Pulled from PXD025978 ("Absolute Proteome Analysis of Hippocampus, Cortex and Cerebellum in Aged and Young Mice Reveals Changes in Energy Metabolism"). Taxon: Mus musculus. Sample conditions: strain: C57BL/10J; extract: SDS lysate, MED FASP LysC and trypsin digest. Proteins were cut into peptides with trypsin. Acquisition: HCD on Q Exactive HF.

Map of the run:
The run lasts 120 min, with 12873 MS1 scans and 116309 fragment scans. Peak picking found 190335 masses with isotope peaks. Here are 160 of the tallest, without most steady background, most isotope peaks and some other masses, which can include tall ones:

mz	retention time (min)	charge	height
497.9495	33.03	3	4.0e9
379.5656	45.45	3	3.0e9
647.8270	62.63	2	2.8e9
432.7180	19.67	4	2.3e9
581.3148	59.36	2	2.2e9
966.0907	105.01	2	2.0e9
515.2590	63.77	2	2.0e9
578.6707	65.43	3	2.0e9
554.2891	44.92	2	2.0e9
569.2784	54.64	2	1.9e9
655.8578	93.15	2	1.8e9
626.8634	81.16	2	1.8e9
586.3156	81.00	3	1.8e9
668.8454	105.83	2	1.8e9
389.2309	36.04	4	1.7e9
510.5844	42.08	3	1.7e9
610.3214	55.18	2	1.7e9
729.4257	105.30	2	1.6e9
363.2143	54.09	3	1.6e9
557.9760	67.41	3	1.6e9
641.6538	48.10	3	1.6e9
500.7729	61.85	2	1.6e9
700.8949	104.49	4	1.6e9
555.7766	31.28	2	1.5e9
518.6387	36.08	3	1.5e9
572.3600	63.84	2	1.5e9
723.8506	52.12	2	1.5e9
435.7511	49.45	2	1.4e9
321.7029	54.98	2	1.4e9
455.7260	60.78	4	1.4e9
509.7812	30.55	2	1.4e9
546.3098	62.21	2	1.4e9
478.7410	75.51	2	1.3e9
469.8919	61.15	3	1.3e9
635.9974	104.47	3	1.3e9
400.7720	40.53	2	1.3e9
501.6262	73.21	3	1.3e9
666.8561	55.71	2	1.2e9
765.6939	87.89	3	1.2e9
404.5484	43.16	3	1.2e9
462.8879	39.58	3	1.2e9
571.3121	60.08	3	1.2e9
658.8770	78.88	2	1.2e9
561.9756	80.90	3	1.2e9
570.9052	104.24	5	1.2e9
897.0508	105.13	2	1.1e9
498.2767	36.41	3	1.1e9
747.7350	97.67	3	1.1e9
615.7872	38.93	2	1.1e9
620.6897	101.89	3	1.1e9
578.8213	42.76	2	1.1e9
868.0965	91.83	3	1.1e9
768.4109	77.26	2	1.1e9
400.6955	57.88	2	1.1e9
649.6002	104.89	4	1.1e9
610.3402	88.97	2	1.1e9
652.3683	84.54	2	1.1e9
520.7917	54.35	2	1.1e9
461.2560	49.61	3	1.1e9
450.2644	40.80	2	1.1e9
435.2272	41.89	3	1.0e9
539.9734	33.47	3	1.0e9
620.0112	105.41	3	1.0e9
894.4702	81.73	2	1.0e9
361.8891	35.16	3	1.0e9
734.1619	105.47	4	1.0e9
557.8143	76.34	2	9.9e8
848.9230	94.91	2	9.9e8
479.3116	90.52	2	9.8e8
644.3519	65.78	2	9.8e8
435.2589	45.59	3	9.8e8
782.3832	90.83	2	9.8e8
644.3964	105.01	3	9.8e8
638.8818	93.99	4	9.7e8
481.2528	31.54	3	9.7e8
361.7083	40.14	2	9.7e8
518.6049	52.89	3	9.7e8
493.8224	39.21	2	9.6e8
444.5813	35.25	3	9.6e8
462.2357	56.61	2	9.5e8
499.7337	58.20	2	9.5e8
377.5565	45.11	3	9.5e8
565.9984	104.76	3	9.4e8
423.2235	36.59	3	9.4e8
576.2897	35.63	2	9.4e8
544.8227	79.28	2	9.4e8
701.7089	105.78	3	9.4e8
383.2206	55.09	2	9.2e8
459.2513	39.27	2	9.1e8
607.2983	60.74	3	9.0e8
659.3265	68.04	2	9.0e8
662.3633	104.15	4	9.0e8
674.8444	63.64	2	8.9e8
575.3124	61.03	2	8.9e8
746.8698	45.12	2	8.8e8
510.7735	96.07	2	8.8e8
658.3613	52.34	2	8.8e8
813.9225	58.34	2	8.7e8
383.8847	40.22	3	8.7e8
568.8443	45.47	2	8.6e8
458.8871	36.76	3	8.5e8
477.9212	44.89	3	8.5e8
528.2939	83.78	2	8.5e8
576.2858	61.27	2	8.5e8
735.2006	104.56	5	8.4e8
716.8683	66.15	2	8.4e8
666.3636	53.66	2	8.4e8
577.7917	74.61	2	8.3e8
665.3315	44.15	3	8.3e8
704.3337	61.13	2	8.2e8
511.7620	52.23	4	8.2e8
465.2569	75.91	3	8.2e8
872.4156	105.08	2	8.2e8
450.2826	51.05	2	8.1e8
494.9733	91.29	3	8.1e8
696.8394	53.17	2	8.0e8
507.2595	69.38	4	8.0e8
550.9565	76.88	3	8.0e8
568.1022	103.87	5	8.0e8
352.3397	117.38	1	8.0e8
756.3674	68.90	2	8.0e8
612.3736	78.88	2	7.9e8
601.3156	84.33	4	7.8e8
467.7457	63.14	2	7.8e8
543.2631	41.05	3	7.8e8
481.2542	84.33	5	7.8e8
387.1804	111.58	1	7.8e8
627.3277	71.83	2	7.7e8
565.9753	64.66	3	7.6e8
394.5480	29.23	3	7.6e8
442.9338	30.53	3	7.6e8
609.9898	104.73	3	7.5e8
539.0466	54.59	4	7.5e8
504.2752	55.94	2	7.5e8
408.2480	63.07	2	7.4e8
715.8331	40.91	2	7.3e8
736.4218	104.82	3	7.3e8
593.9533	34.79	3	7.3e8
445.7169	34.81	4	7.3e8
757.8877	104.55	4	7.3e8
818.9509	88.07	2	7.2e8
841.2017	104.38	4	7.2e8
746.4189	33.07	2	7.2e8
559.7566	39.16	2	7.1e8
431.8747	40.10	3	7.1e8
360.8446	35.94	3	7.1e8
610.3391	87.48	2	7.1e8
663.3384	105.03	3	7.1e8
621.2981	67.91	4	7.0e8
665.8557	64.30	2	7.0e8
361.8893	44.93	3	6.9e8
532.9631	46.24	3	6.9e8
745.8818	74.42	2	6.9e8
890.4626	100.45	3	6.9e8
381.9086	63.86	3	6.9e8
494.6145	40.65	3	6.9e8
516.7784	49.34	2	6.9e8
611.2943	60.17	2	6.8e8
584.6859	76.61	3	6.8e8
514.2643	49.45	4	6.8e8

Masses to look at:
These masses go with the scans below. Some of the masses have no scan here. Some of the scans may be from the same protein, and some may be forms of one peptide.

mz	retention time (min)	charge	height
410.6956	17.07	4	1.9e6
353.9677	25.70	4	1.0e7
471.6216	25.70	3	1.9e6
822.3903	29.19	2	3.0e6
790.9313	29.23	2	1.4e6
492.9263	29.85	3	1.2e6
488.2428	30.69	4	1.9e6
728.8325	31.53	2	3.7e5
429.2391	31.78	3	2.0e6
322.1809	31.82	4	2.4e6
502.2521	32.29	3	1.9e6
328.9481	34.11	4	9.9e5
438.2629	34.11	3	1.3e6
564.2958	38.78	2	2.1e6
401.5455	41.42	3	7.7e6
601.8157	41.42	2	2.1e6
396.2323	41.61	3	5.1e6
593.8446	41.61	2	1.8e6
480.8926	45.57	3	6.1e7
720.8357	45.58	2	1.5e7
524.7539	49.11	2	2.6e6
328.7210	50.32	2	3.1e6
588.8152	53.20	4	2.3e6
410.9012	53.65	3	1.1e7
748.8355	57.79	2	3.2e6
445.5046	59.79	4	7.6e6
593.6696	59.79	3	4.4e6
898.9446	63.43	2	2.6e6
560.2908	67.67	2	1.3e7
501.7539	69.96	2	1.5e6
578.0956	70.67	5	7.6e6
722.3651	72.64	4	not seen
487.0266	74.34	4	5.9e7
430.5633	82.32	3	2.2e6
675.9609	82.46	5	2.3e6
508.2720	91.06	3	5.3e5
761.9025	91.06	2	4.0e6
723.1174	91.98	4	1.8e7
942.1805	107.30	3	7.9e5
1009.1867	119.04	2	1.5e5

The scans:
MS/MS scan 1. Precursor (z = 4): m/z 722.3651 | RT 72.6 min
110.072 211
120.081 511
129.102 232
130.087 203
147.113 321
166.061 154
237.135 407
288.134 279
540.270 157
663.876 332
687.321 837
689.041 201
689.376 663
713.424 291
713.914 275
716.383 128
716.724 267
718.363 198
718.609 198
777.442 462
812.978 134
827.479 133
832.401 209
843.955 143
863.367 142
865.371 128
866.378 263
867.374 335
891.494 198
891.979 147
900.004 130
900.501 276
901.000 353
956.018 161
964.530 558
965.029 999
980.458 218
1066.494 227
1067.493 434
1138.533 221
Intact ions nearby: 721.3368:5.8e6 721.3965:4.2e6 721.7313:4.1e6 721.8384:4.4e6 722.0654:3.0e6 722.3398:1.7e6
Leading candidate: LVRARQYPWGVVQVENENHCDFVK
Match confidence: 60%
Source protein: Septin-8 (Septin8, Q8CHH9), if the peptide is right
Assignments: y1 +K at 147.11; y7^3+ at 288.13; b11^2+ at 663.88; b13^2+ +VQ at 777.44; b15^2+ +VE at 891.49; y1-H2O at 129.10; y1-NH3 at 130.09; imm. H at 110.07; imm. F at 120.08

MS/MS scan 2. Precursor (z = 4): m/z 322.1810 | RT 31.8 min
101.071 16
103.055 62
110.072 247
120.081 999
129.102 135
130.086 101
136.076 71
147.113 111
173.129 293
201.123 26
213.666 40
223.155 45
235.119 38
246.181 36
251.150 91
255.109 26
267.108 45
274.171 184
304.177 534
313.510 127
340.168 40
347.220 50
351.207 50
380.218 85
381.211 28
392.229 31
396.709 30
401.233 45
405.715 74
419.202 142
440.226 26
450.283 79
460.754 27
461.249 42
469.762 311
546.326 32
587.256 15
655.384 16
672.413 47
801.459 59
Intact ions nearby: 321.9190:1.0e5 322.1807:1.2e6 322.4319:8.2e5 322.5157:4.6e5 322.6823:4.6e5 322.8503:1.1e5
Leading candidate: FSLHEQQRLK
Match confidence: 99%
Source protein: TBC1 domain family member 4 (Tbc1d4, Q8BYJ6)
Assignments: y1 +K at 147.11; y5 at 672.41; y6 +E at 801.46; y6^2+ at 401.23; y7^2+ +H at 469.76; y7^3+ at 313.51; y8^3+ +L at 351.21; y9^3+ +S at 380.22; y1-H2O at 129.10; y1-NH3 at 130.09; y5-NH3 at 655.38; y6-H2O^2+ at 392.23; y7-H2O^2+ at 460.75; y7-NH3^2+ at 461.25; SL-CO internal at 173.13; SL internal at 201.12; LH-CO internal at 223.16; LH internal at 251.15; HE internal at 267.11; imm. Q at 101.07; imm. H at 110.07; imm. F at 120.08

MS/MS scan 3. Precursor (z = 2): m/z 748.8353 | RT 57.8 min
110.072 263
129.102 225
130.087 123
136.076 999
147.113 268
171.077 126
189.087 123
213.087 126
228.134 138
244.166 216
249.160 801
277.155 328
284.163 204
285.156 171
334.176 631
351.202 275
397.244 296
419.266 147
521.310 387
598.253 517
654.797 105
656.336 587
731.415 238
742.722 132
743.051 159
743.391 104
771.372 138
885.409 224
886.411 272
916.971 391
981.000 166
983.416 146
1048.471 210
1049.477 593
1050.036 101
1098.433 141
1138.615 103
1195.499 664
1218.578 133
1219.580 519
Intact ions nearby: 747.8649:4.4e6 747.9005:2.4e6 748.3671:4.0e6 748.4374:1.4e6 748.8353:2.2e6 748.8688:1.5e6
Leading candidate: STLPDMNTTEMEK
Match confidence: 90%
Source protein: TBC1 domain family member 4 (Tbc1d4, Q8BYJ6)
Assignments: y1 +K at 147.11; y8 at 983.42; y10 +PD at 1195.50; y10^2+ at 598.25; y11^2+ +L at 654.80; b2 +ST at 189.09; y1-H2O at 129.10; y1-NH3 at 130.09; b2-H2O at 171.08; b3-H2O at 284.16
Further peaks fit a co-eluting peptide: YLGLYNDPNSNPK, 2+, precursor 747.87. Ions: y2 at 244.17; b2 at 277.16; b3 at 334.18; y6 at 656.34; y8 at 885.41; y9 at 1048.47; y11 at 1218.58

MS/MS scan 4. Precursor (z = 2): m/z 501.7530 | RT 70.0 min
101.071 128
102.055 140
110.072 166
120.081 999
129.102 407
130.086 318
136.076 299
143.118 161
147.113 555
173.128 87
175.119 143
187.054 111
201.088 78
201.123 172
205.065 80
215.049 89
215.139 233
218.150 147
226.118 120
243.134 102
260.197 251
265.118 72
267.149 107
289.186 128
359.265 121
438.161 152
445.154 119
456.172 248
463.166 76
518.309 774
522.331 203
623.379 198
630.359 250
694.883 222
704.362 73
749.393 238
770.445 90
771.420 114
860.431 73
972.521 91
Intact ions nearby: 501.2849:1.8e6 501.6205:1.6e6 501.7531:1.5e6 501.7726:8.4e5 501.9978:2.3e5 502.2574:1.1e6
Leading candidate: ECFTYVLK
Match confidence: 99%
Source protein: Xaa-Pro aminopeptidase 1 (Xpnpep1, Q6P1B1)
Assignments: y1 +K at 147.11; y2 +L at 260.20; y3 +V at 359.27; y4 +Y at 522.33; y5 +T at 623.38; y6 +F at 770.45; y1-H2O at 129.10; y1-NH3 at 130.09; b2-H2O at 215.05; b4-H2O at 463.17; a1 at 102.06; a2 at 205.07; TY internal at 265.12; imm. F at 120.08; imm. Y at 136.08

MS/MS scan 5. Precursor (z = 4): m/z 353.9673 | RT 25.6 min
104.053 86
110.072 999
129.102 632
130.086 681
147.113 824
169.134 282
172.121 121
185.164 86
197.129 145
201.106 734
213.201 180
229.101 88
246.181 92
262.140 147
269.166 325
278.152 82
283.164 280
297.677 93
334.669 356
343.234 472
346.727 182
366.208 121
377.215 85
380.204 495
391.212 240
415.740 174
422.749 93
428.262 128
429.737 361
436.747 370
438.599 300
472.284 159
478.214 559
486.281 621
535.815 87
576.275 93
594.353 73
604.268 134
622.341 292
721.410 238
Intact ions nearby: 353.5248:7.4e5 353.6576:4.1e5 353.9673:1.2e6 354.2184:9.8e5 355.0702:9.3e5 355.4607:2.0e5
Leading candidate: VLRSAGHHLVPVK
Match confidence: 99%
Source protein: Xaa-Pro aminopeptidase 1 (Xpnpep1, Q6P1B1)
Assignments: y1 +K at 147.11; y2 +V at 246.18; y3 +P at 343.23; y3^2+ at 172.12; y6^2+ +HLV at 346.73; y12^3+ at 438.60; b7 at 721.41; b8^2+ +H at 429.74; b9^2+ +L at 486.28; b10^2+ +V at 535.82; y1-H2O at 129.10; y1-NH3 at 130.09; a2 at 185.16; VP-CO internal at 169.13; VP internal at 197.13; LRSA internal at 428.26; imm. H at 110.07

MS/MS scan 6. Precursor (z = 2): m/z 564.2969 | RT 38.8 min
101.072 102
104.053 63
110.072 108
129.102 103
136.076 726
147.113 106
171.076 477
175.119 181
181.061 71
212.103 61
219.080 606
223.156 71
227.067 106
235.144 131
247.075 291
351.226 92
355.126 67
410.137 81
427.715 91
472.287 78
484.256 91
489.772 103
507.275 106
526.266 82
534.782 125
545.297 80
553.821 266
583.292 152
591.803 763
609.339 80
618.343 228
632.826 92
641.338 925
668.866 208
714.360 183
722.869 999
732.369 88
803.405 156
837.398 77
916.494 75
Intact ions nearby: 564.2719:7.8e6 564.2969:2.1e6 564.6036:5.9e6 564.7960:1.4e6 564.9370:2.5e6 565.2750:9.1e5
Leading candidate: NPLAATHEFK
Match confidence: 90%
Source protein: Zinc finger CCCH type containing 7B (Zc3h7b, F8VPP8)
Assignments: y1 +K at 147.11; y6 at 732.37; y7 +A at 803.41; y8 +L at 916.49; y9^2+ +P at 507.28; b2 +NP at 212.10; y1-H2O at 129.10; y6-H2O at 714.36; imm. H at 110.07

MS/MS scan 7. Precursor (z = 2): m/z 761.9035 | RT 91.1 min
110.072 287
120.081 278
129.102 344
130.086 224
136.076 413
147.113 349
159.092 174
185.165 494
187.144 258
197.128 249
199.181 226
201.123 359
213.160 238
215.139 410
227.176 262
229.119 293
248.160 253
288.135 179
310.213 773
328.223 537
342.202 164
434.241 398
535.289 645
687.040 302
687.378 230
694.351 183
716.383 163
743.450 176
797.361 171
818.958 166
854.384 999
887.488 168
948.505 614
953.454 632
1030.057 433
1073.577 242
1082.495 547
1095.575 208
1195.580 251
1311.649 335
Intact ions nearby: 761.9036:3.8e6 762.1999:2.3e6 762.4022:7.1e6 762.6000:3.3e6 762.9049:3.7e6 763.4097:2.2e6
Leading candidate: LTLLEVGCGTGANFK
Match confidence: 99%
Source protein: Methyltransferase hypoxia inducible domain containing 1 (Methig1, Q76I26)
Assignments: y1 +K at 147.11; y7 at 694.35; y8 +C at 797.36; y9 +G at 854.38; y10 +V at 953.45; y11 +E at 1082.50; y12 +L at 1195.58; b2 +LT at 215.14; b3 +L at 328.22; y1-H2O at 129.10; y1-NH3 at 130.09; b2-H2O at 197.13; b3-H2O at 310.21; a2 at 187.14; LL-CO internal at 199.18; EV-CO internal at 201.12; LL internal at 227.18; EV internal at 229.12; LEV internal at 342.20; imm. F at 120.08

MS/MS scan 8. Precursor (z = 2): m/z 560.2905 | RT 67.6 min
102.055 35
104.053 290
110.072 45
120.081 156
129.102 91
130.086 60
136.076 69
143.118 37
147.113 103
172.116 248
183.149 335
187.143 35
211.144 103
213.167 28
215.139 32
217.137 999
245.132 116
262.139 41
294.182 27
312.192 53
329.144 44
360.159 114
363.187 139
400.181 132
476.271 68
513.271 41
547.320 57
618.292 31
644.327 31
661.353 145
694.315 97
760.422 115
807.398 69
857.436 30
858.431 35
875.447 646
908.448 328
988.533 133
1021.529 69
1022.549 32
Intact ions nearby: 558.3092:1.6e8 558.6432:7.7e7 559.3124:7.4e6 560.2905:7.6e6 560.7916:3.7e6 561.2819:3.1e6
Leading candidate: MIDVNALTDK
Match confidence: 99%
Source protein: Xaa-Pro aminopeptidase 1 (Xpnpep1, Q6P1B1)
Assignments: y1 +K at 147.11; y2 +D at 262.14; y3 +T at 363.19; y4 +L at 476.27; y6 +NA at 661.35; y7 +V at 760.42; y8 +D at 875.45; y9 +I at 988.53; b2 +MI at 245.13; b3 +D at 360.16; b8 at 858.43; y1-H2O at 129.10; y1-NH3 at 130.09; y6-NH3 at 644.33; y8-H2O at 857.44; a2 at 217.14; LT-CO internal at 187.14; LT internal at 215.14; DVN internal at 329.14; DVNA internal at 400.18; imm. M at 104.05

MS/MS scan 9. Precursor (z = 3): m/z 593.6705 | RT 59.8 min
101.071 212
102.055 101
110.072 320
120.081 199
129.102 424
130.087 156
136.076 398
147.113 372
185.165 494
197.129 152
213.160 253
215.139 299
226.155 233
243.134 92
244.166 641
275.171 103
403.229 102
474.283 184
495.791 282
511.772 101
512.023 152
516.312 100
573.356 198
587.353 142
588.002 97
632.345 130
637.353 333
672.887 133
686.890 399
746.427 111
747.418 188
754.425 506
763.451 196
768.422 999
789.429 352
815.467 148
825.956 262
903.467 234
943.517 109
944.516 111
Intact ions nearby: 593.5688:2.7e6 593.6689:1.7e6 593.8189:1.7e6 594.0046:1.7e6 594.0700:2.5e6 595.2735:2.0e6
Leading candidate: ARFVVTDGGITRVYPK
Match confidence: 99%
Source protein: Voltage-dependent calcium channel subunit alpha-2/delta-1 (Cacna2d1, O08532)
Assignments: y1 +K at 147.11; y2 +P at 244.17; y6 at 763.45; y9^2+ +GGI at 495.79; b4 at 474.28; b5 +V at 573.36; b7 +TD at 789.43; b9 +GG at 903.47; b12^2+ +ITR at 637.35; b13^2+ +V at 686.89; b14^2+ +Y at 768.42; y1-H2O at 129.10; y1-NH3 at 130.09; y2-H2O at 226.16; y6-NH3 at 746.43; parent-NH3^3+ at 588.00; IT-H2O internal at 197.13; IT internal at 215.14; imm. F at 120.08; imm. Y at 136.08

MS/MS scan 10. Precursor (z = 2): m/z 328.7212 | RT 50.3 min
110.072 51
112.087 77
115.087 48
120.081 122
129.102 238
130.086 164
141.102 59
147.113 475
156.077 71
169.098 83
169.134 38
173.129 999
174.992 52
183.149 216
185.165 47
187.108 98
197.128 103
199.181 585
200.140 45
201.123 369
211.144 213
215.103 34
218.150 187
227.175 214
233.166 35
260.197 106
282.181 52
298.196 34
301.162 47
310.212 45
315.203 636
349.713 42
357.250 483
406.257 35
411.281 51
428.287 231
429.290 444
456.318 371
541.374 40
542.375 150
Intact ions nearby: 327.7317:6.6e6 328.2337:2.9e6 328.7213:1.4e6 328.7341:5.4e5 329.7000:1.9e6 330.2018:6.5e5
Leading candidate: LIGAAVI
Match confidence: 45%
Not ruled out: LLGAAVI (5%); LLGAAVL (5%)
The I/L forms fit the peaks equally well.
Source protein: ATP-binding cassette sub-family C member 8 (Abcc8, B2RUS7) (or a close relative), if the peptide is right
Assignments (first sequence): b2 +LI at 227.18; a2 at 199.18

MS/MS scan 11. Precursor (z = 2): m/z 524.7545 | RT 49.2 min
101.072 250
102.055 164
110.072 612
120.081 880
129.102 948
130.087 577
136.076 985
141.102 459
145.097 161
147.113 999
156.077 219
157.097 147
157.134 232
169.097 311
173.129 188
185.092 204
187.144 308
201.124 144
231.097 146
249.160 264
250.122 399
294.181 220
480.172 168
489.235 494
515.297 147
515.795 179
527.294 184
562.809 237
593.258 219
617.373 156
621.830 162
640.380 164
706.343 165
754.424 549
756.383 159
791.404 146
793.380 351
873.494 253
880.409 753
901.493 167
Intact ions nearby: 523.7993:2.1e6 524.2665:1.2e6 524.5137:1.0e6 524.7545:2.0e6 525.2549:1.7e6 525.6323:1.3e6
Leading candidate: APSSLIDDCK
Match confidence: 99%
Source protein: TBC1 domain family member 4 (Tbc1d4, Q8BYJ6)
Assignments: y1 +K at 147.11; y2 +C at 250.12; y4 +DD at 480.17; y5 +I at 593.26; y6 +L at 706.34; y7 +S at 793.38; y8 +S at 880.41; y9^2+ +P at 489.24; b2 +AP at 169.10; y1-H2O at 129.10; y1-NH3 at 130.09; a2 at 141.10

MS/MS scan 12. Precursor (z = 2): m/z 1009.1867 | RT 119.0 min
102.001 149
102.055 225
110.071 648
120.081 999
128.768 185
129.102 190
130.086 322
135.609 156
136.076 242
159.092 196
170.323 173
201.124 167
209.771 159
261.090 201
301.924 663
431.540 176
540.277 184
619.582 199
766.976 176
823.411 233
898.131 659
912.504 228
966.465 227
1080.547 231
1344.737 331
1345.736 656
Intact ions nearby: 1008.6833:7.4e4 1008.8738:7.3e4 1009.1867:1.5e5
Leading candidate: not identified

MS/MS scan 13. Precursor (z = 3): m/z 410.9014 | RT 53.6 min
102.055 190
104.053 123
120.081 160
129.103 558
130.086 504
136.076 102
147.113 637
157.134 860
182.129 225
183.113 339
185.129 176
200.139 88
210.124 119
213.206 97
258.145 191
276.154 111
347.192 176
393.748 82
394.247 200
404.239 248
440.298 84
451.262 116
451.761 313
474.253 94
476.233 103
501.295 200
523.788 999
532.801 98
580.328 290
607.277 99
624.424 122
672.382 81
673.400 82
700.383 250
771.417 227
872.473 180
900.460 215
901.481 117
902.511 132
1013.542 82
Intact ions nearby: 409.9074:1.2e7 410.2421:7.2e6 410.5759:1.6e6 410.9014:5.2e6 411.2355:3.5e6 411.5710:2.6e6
Leading candidate: ALVRLAMEAEK
Match confidence: 99%
Source protein: Voltage-dependent calcium channel subunit alpha-2/delta-1 (Cacna2d1, O08532)
Assignments: y1 +K at 147.11; y2 +E at 276.15; y3 +A at 347.19; y4 +E at 476.23; y5 +M at 607.28; y8^2+ +RLA at 474.25; y9^2+ +V at 523.79; y10^2+ +L at 580.33; b2 +AL at 185.13; b4 +VR at 440.30; b6 +LA at 624.42; y1-H2O at 129.10; y1-NH3 at 130.09; y2-H2O at 258.15; a2 at 157.13; imm. E at 102.06; imm. M at 104.05

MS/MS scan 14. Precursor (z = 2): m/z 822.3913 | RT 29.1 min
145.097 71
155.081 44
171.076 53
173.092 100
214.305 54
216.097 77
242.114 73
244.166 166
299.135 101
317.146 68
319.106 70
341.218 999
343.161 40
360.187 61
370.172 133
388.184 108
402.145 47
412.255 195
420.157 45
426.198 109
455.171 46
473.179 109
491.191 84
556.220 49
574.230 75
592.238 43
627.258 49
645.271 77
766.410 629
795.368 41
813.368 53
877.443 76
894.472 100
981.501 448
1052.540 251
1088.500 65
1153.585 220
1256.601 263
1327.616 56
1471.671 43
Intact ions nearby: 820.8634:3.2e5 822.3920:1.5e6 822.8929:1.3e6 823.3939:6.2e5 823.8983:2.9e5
Leading candidate: ATSGACTASQPQEAPPK
Match confidence: 99%
Source protein: Putative lipid scramblase CLPTM1 (Clptm1, Q8VBZ3)
Assignments: y2 +PK at 244.17; y3 +P at 341.22; y4 +A at 412.26; y7 +PQE at 766.41; y8 +Q at 894.47; y9 +S at 981.50; y10 +A at 1052.54; y11 +T at 1153.59; y12 +C at 1256.60; b2 +AT at 173.09; b4 +SG at 317.15; b5 +A at 388.18; b6 +C at 491.19; b7 +T at 592.24; y8-NH3 at 877.44; b2-H2O at 155.08; b3-H2O at 242.11; b4-H2O at 299.14; b5-H2O at 370.17; b6-H2O at 473.18; b7-H2O at 574.23; b8-H2O at 645.27; a2 at 145.10; a5 at 360.19; SQ internal at 216.10; SGAC internal at 319.11; PQEA internal at 426.20

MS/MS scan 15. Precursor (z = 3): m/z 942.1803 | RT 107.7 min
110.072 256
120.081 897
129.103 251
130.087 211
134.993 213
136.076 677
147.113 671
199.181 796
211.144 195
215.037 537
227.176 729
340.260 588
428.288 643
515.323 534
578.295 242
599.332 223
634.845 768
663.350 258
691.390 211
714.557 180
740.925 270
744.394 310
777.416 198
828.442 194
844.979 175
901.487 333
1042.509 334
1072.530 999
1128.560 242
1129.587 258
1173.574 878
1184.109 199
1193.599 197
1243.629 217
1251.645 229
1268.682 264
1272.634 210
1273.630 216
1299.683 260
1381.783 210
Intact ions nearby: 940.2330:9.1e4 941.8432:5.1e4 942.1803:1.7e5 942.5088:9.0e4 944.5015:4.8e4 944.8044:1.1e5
Leading candidate: LVIVESCQRLGAIVAVTGDGVNDSPALK
Match confidence: 85%
Source protein: Potassium-transporting ATPase alpha chain 1 (Atp4a, Q64436)
Assignments: y1 +K at 147.11; y4 +PAL at 428.29; y5 +S at 515.32; y11 at 1072.53; y12 +T at 1173.57; y13 +V at 1272.63; b7 at 744.39; y1-H2O at 129.10; y1-NH3 at 130.09; y12-H2O^2+ at 578.30; y14-H2O^2+ at 663.35; y13 13C at 1273.63

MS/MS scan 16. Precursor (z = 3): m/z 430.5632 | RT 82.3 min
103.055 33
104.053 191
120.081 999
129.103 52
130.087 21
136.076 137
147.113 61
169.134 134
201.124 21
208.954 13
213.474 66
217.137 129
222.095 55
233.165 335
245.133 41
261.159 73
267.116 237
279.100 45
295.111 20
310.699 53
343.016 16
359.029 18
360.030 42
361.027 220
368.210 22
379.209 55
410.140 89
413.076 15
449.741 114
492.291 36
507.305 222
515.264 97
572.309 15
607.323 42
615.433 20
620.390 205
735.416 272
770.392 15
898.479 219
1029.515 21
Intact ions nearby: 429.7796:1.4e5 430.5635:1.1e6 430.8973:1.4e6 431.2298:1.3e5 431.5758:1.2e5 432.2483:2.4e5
Leading candidate: FLMYDLGFRK
Match confidence: 99%
Source protein: TBC1 domain family member 4 (Tbc1d4, Q8BYJ6)
Assignments: y1 +K at 147.11; y4 +GFR at 507.31; y5 +L at 620.39; y5^2+ at 310.70; y6 +D at 735.42; y6^2+ at 368.21; y7 +Y at 898.48; y7^2+ at 449.74; y8 +M at 1029.52; y8^2+ at 515.26; b2 +FL at 261.16; y1-H2O at 129.10; y1-NH3 at 130.09; a2 at 233.17; LM-CO internal at 217.14; LM internal at 245.13; MY-CO internal at 267.12; YD internal at 279.10; MY internal at 295.11; MYD internal at 410.14; imm. M at 104.05; imm. F at 120.08; imm. Y at 136.08

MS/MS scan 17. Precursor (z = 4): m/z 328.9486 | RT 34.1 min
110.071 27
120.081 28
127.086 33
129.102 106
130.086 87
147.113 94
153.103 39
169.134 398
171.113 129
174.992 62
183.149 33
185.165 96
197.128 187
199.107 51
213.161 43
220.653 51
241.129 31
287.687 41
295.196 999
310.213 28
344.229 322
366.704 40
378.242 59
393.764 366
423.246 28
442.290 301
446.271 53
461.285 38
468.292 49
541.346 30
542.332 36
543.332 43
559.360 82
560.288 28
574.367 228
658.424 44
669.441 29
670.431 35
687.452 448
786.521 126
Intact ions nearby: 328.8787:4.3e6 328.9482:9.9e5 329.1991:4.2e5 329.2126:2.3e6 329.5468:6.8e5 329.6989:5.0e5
Leading candidate: TRPLLNIRSDK
Match confidence: 90%
Source protein: Polycomb complex protein BMI-1 (Bmi1, P25916)
Assignments: y1 +K at 147.11; y6^2+ at 366.70; y7^2+ +L at 423.25; b4 at 468.29; y1-H2O at 129.10; y1-NH3 at 130.09; b2-NH3 at 241.13
Further peaks fit a co-eluting peptide: TPVLIRASK, 3+, precursor 328.88. Ions: b2 at 199.11; y4 at 461.29; y5 at 574.37; y6 at 687.45; y7 at 786.52

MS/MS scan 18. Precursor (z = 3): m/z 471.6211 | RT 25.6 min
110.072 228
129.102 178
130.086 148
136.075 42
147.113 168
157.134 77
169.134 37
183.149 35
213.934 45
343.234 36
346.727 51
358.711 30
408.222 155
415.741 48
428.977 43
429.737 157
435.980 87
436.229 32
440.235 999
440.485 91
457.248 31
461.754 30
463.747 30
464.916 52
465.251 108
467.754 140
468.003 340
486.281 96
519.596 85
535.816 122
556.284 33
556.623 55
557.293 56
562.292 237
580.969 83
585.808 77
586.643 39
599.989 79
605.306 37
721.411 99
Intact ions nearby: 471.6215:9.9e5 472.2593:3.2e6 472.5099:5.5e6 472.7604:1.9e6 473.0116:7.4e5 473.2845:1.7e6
The same neutral mass as scan 5, at another charge and at about the same time. Shared peaks include that scan's b7, b8^2+, b9^2+, b10^2+, y1, y3 and y6^2+.
Leading candidate: VLRSAGHHLVPVK
Match confidence: 90%
Source protein: Xaa-Pro aminopeptidase 1 (Xpnpep1, Q6P1B1)
Assignments: y1 +K at 147.11; y3 +PV at 343.23; y6^2+ +HLV at 346.73; b7 at 721.41; b8^2+ +H at 429.74; b9^2+ +L at 486.28; b10^2+ +V at 535.82; y1-H2O at 129.10; y1-NH3 at 130.09; imm. H at 110.07

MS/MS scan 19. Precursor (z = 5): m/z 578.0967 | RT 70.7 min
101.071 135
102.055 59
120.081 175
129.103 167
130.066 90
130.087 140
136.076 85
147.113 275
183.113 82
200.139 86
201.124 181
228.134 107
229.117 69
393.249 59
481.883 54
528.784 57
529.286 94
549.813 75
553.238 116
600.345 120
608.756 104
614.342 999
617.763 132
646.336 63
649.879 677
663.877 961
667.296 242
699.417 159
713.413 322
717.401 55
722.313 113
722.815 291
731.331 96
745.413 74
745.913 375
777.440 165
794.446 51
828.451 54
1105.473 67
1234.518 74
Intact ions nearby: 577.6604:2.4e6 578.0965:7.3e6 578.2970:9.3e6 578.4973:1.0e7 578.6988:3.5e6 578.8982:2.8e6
Leading candidate: LVRARQYPWGVVQVENENHCDFVK
Match confidence: 90%
Source protein: Septin-8 (Septin8, Q8CHH9)
Assignments: y1 +K at 147.11; y3 +FV at 393.25; y9 at 1105.47; y9^2+ at 553.24; y10 +E at 1234.52; y10^2+ at 617.76; y11^2+ +V at 667.30; y12^2+ +Q at 731.33; b10^2+ at 614.34; b11^2+ +V at 663.88; b12^2+ +V at 713.41; b13^2+ +Q at 777.44; y1-H2O at 129.10; y1-NH3 at 130.09; y10-H2O^2+ at 608.76; y12-NH3^2+ at 722.82; VQ-CO internal at 200.14; VE-CO internal at 201.12; VQ internal at 228.13; VE internal at 229.12; imm. Q at 101.07; imm. E at 102.06; imm. F at 120.08; imm. Y at 136.08

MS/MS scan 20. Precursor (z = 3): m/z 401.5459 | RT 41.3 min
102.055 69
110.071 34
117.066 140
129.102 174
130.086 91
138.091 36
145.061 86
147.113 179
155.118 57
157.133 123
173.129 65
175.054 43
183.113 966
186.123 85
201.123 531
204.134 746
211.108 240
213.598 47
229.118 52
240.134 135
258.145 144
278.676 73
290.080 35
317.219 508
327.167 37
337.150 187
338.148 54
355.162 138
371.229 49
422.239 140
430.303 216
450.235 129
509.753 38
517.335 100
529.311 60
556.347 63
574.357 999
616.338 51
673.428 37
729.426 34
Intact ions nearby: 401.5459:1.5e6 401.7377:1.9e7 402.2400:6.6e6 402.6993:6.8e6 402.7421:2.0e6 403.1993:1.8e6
Leading candidate: ALCADLSPREK
Match confidence: 90%
Source protein: Xaa-Pro aminopeptidase 1 (Xpnpep1, Q6P1B1)
Assignments: y1 +K at 147.11; y4 +PRE at 529.31; y5 +S at 616.34; y6 +L at 729.43; y9^2+ +CAD at 509.75; y1-H2O at 129.10; y1-NH3 at 130.09; y2-H2O at 258.15; a2 at 157.13; imm. E at 102.06

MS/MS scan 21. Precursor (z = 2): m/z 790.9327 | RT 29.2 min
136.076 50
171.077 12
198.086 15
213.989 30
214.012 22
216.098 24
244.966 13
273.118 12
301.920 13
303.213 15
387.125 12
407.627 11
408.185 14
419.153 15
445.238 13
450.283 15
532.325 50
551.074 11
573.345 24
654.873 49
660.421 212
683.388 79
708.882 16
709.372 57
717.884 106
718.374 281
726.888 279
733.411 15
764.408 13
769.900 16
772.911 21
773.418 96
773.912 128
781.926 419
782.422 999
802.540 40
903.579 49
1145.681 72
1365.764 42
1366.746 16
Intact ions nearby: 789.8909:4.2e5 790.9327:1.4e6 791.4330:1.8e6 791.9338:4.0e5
Leading candidate: unidentified

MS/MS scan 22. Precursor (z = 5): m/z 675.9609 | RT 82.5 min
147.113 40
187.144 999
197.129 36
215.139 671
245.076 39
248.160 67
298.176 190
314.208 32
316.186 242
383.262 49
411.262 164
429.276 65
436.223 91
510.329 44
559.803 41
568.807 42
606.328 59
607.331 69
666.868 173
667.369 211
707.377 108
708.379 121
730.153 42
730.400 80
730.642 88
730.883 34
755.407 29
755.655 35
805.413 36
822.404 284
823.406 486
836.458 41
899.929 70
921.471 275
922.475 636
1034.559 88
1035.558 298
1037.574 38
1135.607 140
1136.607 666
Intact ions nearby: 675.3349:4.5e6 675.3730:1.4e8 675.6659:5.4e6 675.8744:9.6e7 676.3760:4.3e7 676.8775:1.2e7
Leading candidate: unidentified
Some peaks fit a peptide that may have been co-isolated: TLTIVDTGIGMTK, 2+, precursor 675.37. Ions: y1 at 147.11; b2 at 215.14; y2 at 248.16; b3 at 316.19; y4 at 436.22; y6 at 606.33; y7 at 707.38; y8 at 822.40; y9 at 921.47; y10 at 1034.56; y11 at 1135.61

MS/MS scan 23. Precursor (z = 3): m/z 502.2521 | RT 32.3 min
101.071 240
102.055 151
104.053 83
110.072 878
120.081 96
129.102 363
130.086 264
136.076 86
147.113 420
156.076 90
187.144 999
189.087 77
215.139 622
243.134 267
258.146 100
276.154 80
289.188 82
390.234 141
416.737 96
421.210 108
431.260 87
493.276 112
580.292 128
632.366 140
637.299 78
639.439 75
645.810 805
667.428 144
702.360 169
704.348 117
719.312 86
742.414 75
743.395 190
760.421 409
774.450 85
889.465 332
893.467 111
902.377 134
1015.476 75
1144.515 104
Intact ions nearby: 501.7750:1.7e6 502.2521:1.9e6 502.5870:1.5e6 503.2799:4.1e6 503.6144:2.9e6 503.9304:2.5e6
Leading candidate: TLMNRQDQELEK
Match confidence: 90%
Source protein: ATP-binding cassette sub-family C member 8 (Abcc8, B2RUS7)
Assignments: y1 +K at 147.11; y2 +E at 276.15; y9^2+ at 580.29; y10^2+ +M at 645.81; y11^2+ +L at 702.36; b2 +TL at 215.14; y1-H2O at 129.10; y1-NH3 at 130.09; y2-H2O at 258.15; y10-NH3^2+ at 637.30; b7-H2O^2+ at 421.21; a2 at 187.14; imm. Q at 101.07; imm. E at 102.06; imm. M at 104.05
Further peaks fit a co-eluting peptide: IEQELTAAK, 2+, precursor 501.78. Ions: b2 at 243.13; y3 at 289.19; y4 at 390.23; y6 at 632.37; y7 at 760.42; y8 at 889.47

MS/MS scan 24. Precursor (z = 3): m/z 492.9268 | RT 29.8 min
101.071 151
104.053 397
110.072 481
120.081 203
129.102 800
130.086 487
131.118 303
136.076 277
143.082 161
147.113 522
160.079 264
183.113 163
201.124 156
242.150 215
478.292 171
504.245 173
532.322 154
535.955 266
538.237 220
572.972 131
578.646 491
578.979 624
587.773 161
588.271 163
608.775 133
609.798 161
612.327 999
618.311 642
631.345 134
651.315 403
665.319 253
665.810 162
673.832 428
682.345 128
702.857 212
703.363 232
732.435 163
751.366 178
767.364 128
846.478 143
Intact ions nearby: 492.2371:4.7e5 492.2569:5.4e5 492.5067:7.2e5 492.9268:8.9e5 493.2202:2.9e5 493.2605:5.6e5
Leading candidate: LQANCTNSITRQK
Match confidence: 99%
Source protein: Transmembrane protein 120A (Tmem120a, Q8C1E7)
Assignments: y1 +K at 147.11; y4 +TRQ at 532.32; y6 +SI at 732.44; y7 +N at 846.48; y11^2+ at 618.31; y12^2+ +Q at 682.35; b2 +LQ at 242.15; y1-H2O at 129.10; y1-NH3 at 130.09; y11-NH3^2+ at 609.80; y12-NH3^2+ at 673.83; imm. Q at 101.07

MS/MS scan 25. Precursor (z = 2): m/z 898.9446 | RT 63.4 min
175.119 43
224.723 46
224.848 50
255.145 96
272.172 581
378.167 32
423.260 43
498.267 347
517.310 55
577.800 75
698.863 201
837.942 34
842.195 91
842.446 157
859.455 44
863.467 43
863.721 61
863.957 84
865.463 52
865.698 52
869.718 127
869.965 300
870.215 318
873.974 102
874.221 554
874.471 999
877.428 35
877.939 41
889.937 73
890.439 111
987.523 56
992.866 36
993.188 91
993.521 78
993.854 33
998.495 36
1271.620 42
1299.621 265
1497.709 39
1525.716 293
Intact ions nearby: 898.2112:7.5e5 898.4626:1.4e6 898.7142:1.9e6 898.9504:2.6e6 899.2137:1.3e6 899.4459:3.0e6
Leading candidate: [Acetyl]-AATDLERVSNAEPEPR
Match confidence: 90%
Source protein: Septin-8 (Septin8, Q8CHH9)
Assignments: y1 +R at 175.12; y2 +P at 272.17; y4 +PE at 498.27; y9 at 998.50; y10^2+ +R at 577.80; y12^2+ +LE at 698.86; b12 at 1299.62; b14 +PE at 1525.72; y2-NH3 at 255.15; a12 at 1271.62; parent-H2O^2+ at 889.94; parent-H2O^2+ 13C at 890.44

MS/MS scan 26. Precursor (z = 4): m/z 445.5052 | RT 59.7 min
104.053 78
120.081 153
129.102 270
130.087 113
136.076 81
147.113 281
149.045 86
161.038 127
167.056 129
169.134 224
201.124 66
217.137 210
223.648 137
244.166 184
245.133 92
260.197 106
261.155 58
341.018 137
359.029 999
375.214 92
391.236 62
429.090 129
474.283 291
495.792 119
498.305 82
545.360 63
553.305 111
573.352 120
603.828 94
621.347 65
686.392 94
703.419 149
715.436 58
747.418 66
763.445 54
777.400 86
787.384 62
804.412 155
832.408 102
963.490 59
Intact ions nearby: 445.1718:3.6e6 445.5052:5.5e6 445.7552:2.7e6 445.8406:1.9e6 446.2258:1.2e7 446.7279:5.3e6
Same neutral mass as scan 9, in a different charge state and at about the same time. Recurring here: scan 9's b4, b5, y1, y2, y6 and y9^2+.
Leading candidate: ARFVVTDGGITRVYPK
Match confidence: 99%
Source protein: Voltage-dependent calcium channel subunit alpha-2/delta-1 (Cacna2d1, O08532)
Assignments: y1 +K at 147.11; y2 +P at 244.17; y6 at 763.45; y9^2+ +GGI at 495.79; y10^2+ +D at 553.31; y11^2+ +T at 603.83; b3 +ARF at 375.21; b4 +V at 474.28; b5 +V at 573.35; y1-H2O at 129.10; y1-NH3 at 130.09; a5 at 545.36; imm. F at 120.08; imm. Y at 136.08

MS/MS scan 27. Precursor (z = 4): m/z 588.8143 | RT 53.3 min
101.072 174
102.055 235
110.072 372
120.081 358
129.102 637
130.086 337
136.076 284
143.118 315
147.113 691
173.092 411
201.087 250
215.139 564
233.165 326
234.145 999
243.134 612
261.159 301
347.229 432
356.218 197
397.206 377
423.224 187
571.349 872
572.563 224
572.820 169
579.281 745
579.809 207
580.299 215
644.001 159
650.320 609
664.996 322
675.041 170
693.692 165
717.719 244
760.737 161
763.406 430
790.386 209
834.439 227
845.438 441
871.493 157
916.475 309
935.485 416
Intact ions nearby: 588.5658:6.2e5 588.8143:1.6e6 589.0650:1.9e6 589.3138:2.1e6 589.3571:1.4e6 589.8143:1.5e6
Leading candidate: unidentified

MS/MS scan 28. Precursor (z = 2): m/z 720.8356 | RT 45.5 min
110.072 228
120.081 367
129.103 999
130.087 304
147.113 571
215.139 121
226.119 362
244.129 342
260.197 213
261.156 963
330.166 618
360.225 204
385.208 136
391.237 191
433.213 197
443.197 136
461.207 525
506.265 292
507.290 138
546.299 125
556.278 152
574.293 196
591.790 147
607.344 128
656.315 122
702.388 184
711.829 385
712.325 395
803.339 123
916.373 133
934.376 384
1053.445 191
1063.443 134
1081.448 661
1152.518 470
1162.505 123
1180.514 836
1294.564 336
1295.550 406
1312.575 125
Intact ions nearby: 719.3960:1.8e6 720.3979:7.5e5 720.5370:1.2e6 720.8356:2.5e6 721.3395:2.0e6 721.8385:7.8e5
Leading candidate: EEEMRQMFVNK
Match confidence: 98%
Source protein: Septin-8 (Septin8, Q8CHH9)
Assignments: y1 +K at 147.11; y2 +N at 261.16; y3 +V at 360.23; y4 +F at 507.29; y9^2+ at 591.79; y10^2+ +E at 656.32; b6 at 803.34; b7 +M at 934.38; b8 +F at 1081.45; b9 +V at 1180.51; b10 +N at 1294.56; y1-H2O at 129.10; y1-NH3 at 130.09; y2-NH3 at 244.13; b7-H2O at 916.37; b8-H2O at 1063.44; b9-H2O at 1162.51; a8 at 1053.45; a9 at 1152.52; parent-H2O^2+ at 711.83; parent-NH3^2+ at 712.33; imm. F at 120.08

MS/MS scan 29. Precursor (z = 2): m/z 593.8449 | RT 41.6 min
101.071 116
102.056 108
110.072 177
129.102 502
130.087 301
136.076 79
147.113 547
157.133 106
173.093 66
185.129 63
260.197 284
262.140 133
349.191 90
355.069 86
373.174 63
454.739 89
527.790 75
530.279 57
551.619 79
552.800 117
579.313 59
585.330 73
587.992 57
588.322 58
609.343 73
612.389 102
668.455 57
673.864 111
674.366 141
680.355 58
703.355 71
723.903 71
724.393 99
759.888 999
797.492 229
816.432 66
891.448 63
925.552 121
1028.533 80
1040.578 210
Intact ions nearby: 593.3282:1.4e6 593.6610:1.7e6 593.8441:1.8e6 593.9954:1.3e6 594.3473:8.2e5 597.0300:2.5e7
Leading candidate: ALIRTLEQDK
Match confidence: 99%
Source protein: TBC1 domain family member 4 (Tbc1d4, Q8BYJ6)
Assignments: y1 +K at 147.11; y2 +D at 262.14; b2 +AL at 185.13; b6 at 668.46; b7 +E at 797.49; b8 +Q at 925.55; b9 +D at 1040.58; y1-H2O at 129.10; y1-NH3 at 130.09; y3-NH3 at 373.17; a2 at 157.13; parent-NH3^2+ at 585.33; imm. Q at 101.07; imm. E at 102.06

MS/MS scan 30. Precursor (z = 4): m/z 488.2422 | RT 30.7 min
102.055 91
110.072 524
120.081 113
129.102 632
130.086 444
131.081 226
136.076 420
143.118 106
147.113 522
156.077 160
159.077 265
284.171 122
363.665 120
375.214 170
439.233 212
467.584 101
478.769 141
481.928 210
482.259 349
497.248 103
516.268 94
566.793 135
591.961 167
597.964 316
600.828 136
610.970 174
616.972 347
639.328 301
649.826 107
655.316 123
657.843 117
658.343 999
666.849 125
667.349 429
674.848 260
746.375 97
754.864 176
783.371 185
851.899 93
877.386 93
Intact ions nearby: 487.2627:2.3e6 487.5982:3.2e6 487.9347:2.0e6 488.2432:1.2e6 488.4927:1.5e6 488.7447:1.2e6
Leading candidate: TGPRAGDYTYREGLEHK
Match confidence: 90%
Source protein: Zinc finger CCCH type containing 7B (Zc3h7b, F8VPP8)
Assignments: y1 +K at 147.11; y2 +H at 284.17; y8^2+ at 516.27; y9^2+ +T at 566.79; y15^3+ at 597.96; y16^3+ +G at 616.97; b2 +TG at 159.08; b7 at 655.32; y1-H2O at 129.10; y1-NH3 at 130.09; a2 at 131.08; PRAGD internal at 497.25; imm. E at 102.06; imm. H at 110.07; imm. Y at 136.08

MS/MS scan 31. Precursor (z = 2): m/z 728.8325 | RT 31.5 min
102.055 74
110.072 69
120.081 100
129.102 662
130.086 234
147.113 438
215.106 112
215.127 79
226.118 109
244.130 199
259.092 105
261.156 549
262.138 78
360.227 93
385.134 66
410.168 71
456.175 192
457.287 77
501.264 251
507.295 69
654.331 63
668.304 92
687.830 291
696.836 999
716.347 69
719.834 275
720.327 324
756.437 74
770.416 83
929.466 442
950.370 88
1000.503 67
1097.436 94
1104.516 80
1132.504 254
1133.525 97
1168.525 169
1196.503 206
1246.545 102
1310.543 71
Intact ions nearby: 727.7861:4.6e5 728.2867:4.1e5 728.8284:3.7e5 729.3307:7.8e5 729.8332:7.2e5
Against scan 28, the neutral mass is about 15.99 Da heavier. Shared peaks include scan 28's y1, y2, y3 and y4. Moved by the same mass: scan 28's b7 to 950.37, b8 to 1097.44, b9 to 1196.50, b10 to 1310.54.
Leading candidate: EEEM[Oxidation]RQMFVNK
Match confidence: 55%
Not ruled out: EEEMRQM[Oxidation]FVNK (45%)
Positional isomers that this scan does not fully resolve.
Source protein: Septin-8 (Septin8, Q8CHH9)
Assignments (first sequence): y1 +K at 147.11; y2 +N at 261.16; y3 +V at 360.23; y4 +F at 507.30; b2 +EE at 259.09; b6^2+ at 410.17; b7 +M at 950.37; b8 +F at 1097.44; b9 +V at 1196.50; b10 +N at 1310.54; y1-H2O at 129.10; y1-NH3 at 130.09; y2-NH3 at 244.13; b9-CH4SO at 1132.50; b10-CH4SO at 1246.55; a1 at 102.06; parent-CH4SO^2+ at 696.84; parent-H2O^2+ at 719.83; parent-NH3^2+ at 720.33; imm. F at 120.08

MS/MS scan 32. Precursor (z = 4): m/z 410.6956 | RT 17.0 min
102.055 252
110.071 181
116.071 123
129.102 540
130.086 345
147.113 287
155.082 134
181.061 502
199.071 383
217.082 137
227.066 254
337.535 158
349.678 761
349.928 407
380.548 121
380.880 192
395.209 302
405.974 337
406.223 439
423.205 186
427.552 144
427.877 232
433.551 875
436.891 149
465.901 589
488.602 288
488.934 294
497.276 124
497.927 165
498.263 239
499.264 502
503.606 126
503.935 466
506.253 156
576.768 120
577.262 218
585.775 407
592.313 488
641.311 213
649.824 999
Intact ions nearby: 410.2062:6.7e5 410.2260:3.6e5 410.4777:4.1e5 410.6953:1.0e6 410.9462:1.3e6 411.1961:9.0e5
Leading candidate: unassigned

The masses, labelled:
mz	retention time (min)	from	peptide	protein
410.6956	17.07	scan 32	unknown	-
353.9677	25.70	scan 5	VLRSAGHHLVPVK	Xpnpep1
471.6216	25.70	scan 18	VLRSAGHHLVPVK	Xpnpep1
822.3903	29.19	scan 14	ATSGACTASQPQEAPPK	Clptm1
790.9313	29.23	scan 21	unknown	-
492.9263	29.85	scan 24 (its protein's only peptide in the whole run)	LQANCTNSITRQK	Tmem120a (rests on one peptide)
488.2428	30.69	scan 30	TGPRAGDYTYREGLEHK	Zc3h7b
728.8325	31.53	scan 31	EEEM[Oxidation]RQMFVNK (site uncertain)	Septin8
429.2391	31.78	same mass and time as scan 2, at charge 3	FSLHEQQRLK	Tbc1d4
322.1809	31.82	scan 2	FSLHEQQRLK	Tbc1d4
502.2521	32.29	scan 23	TLMNRQDQELEK	Abcc8
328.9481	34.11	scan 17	TRPLLNIRSDK	Bmi1
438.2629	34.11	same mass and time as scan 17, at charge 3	TRPLLNIRSDK	Bmi1
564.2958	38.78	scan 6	NPLAATHEFK	Zc3h7b
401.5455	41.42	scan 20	ALCADLSPREK	Xpnpep1
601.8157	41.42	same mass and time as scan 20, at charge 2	ALCADLSPREK	Xpnpep1
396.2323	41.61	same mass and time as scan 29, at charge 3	ALIRTLEQDK	Tbc1d4
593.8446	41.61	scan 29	ALIRTLEQDK	Tbc1d4
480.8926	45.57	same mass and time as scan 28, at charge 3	EEEMRQMFVNK	Septin8
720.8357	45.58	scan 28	EEEMRQMFVNK	Septin8
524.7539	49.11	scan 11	APSSLIDDCK	Tbc1d4
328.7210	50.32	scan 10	LIGAAVI (only a guess)	Abcc8 (or a close relative), if the peptide is right
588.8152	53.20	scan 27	unknown	-
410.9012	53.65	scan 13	ALVRLAMEAEK	Cacna2d1
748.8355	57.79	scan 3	STLPDMNTTEMEK	Tbc1d4
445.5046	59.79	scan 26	ARFVVTDGGITRVYPK	Cacna2d1
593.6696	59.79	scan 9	ARFVVTDGGITRVYPK	Cacna2d1
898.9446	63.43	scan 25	[Acetyl]-AATDLERVSNAEPEPR	Septin8
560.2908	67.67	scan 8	MIDVNALTDK	Xpnpep1
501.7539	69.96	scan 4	ECFTYVLK	Xpnpep1
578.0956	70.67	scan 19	LVRARQYPWGVVQVENENHCDFVK	Septin8
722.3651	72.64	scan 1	LVRARQYPWGVVQVENENHCDFVK (uncertain)	Septin8, if the peptide is right
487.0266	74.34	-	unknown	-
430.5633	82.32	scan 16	FLMYDLGFRK	Tbc1d4
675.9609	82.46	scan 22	unknown	-
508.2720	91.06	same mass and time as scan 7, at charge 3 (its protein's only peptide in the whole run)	LTLLEVGCGTGANFK	Methig1 (rests on one peptide)
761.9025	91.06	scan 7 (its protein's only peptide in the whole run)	LTLLEVGCGTGANFK	Methig1 (rests on one peptide)
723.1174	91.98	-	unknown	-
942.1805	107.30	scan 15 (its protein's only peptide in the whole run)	LVIVESCQRLGAIVAVTGDGVNDSPALK	Atp4a (rests on one peptide)
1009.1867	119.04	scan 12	unknown	-

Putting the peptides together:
- Scans 2, 3, 11, 16 and 29: 5 peptides of TBC1 domain family member 4 (Tbc1d4, Q8BYJ6). These scans cover residues 217-226, 229-238, 1042-1051, 1155-1167 and 1255-1264 of its 1307 residues.
- Scans 4, 5, 8, 18 and 20: 4 peptides of Xaa-Pro aminopeptidase 1 (Xpnpep1, Q6P1B1). These scans cover residues 135-147, 277-287, 442-449 and 571-580 of its 623 residues.
- Scans 6 and 30: 2 peptides of Zinc finger CCCH type containing 7B (Zc3h7b, F8VPP8). These scans cover residues 414-423 and 433-449 of its 982 residues.
- Scans 9, 13 and 26: 2 peptides of Voltage-dependent calcium channel subunit alpha-2/delta-1 (Cacna2d1, O08532). These scans cover residues 96-106 and 731-746 of its 1103 residues.
- Scans 19, 25, 28 and 31: 3 peptides of Septin-8 (Septin8, Q8CHH9). These scans cover residues 2-17, 252-275 and 341-351 of its 429 residues. Scan 1 may belong here too.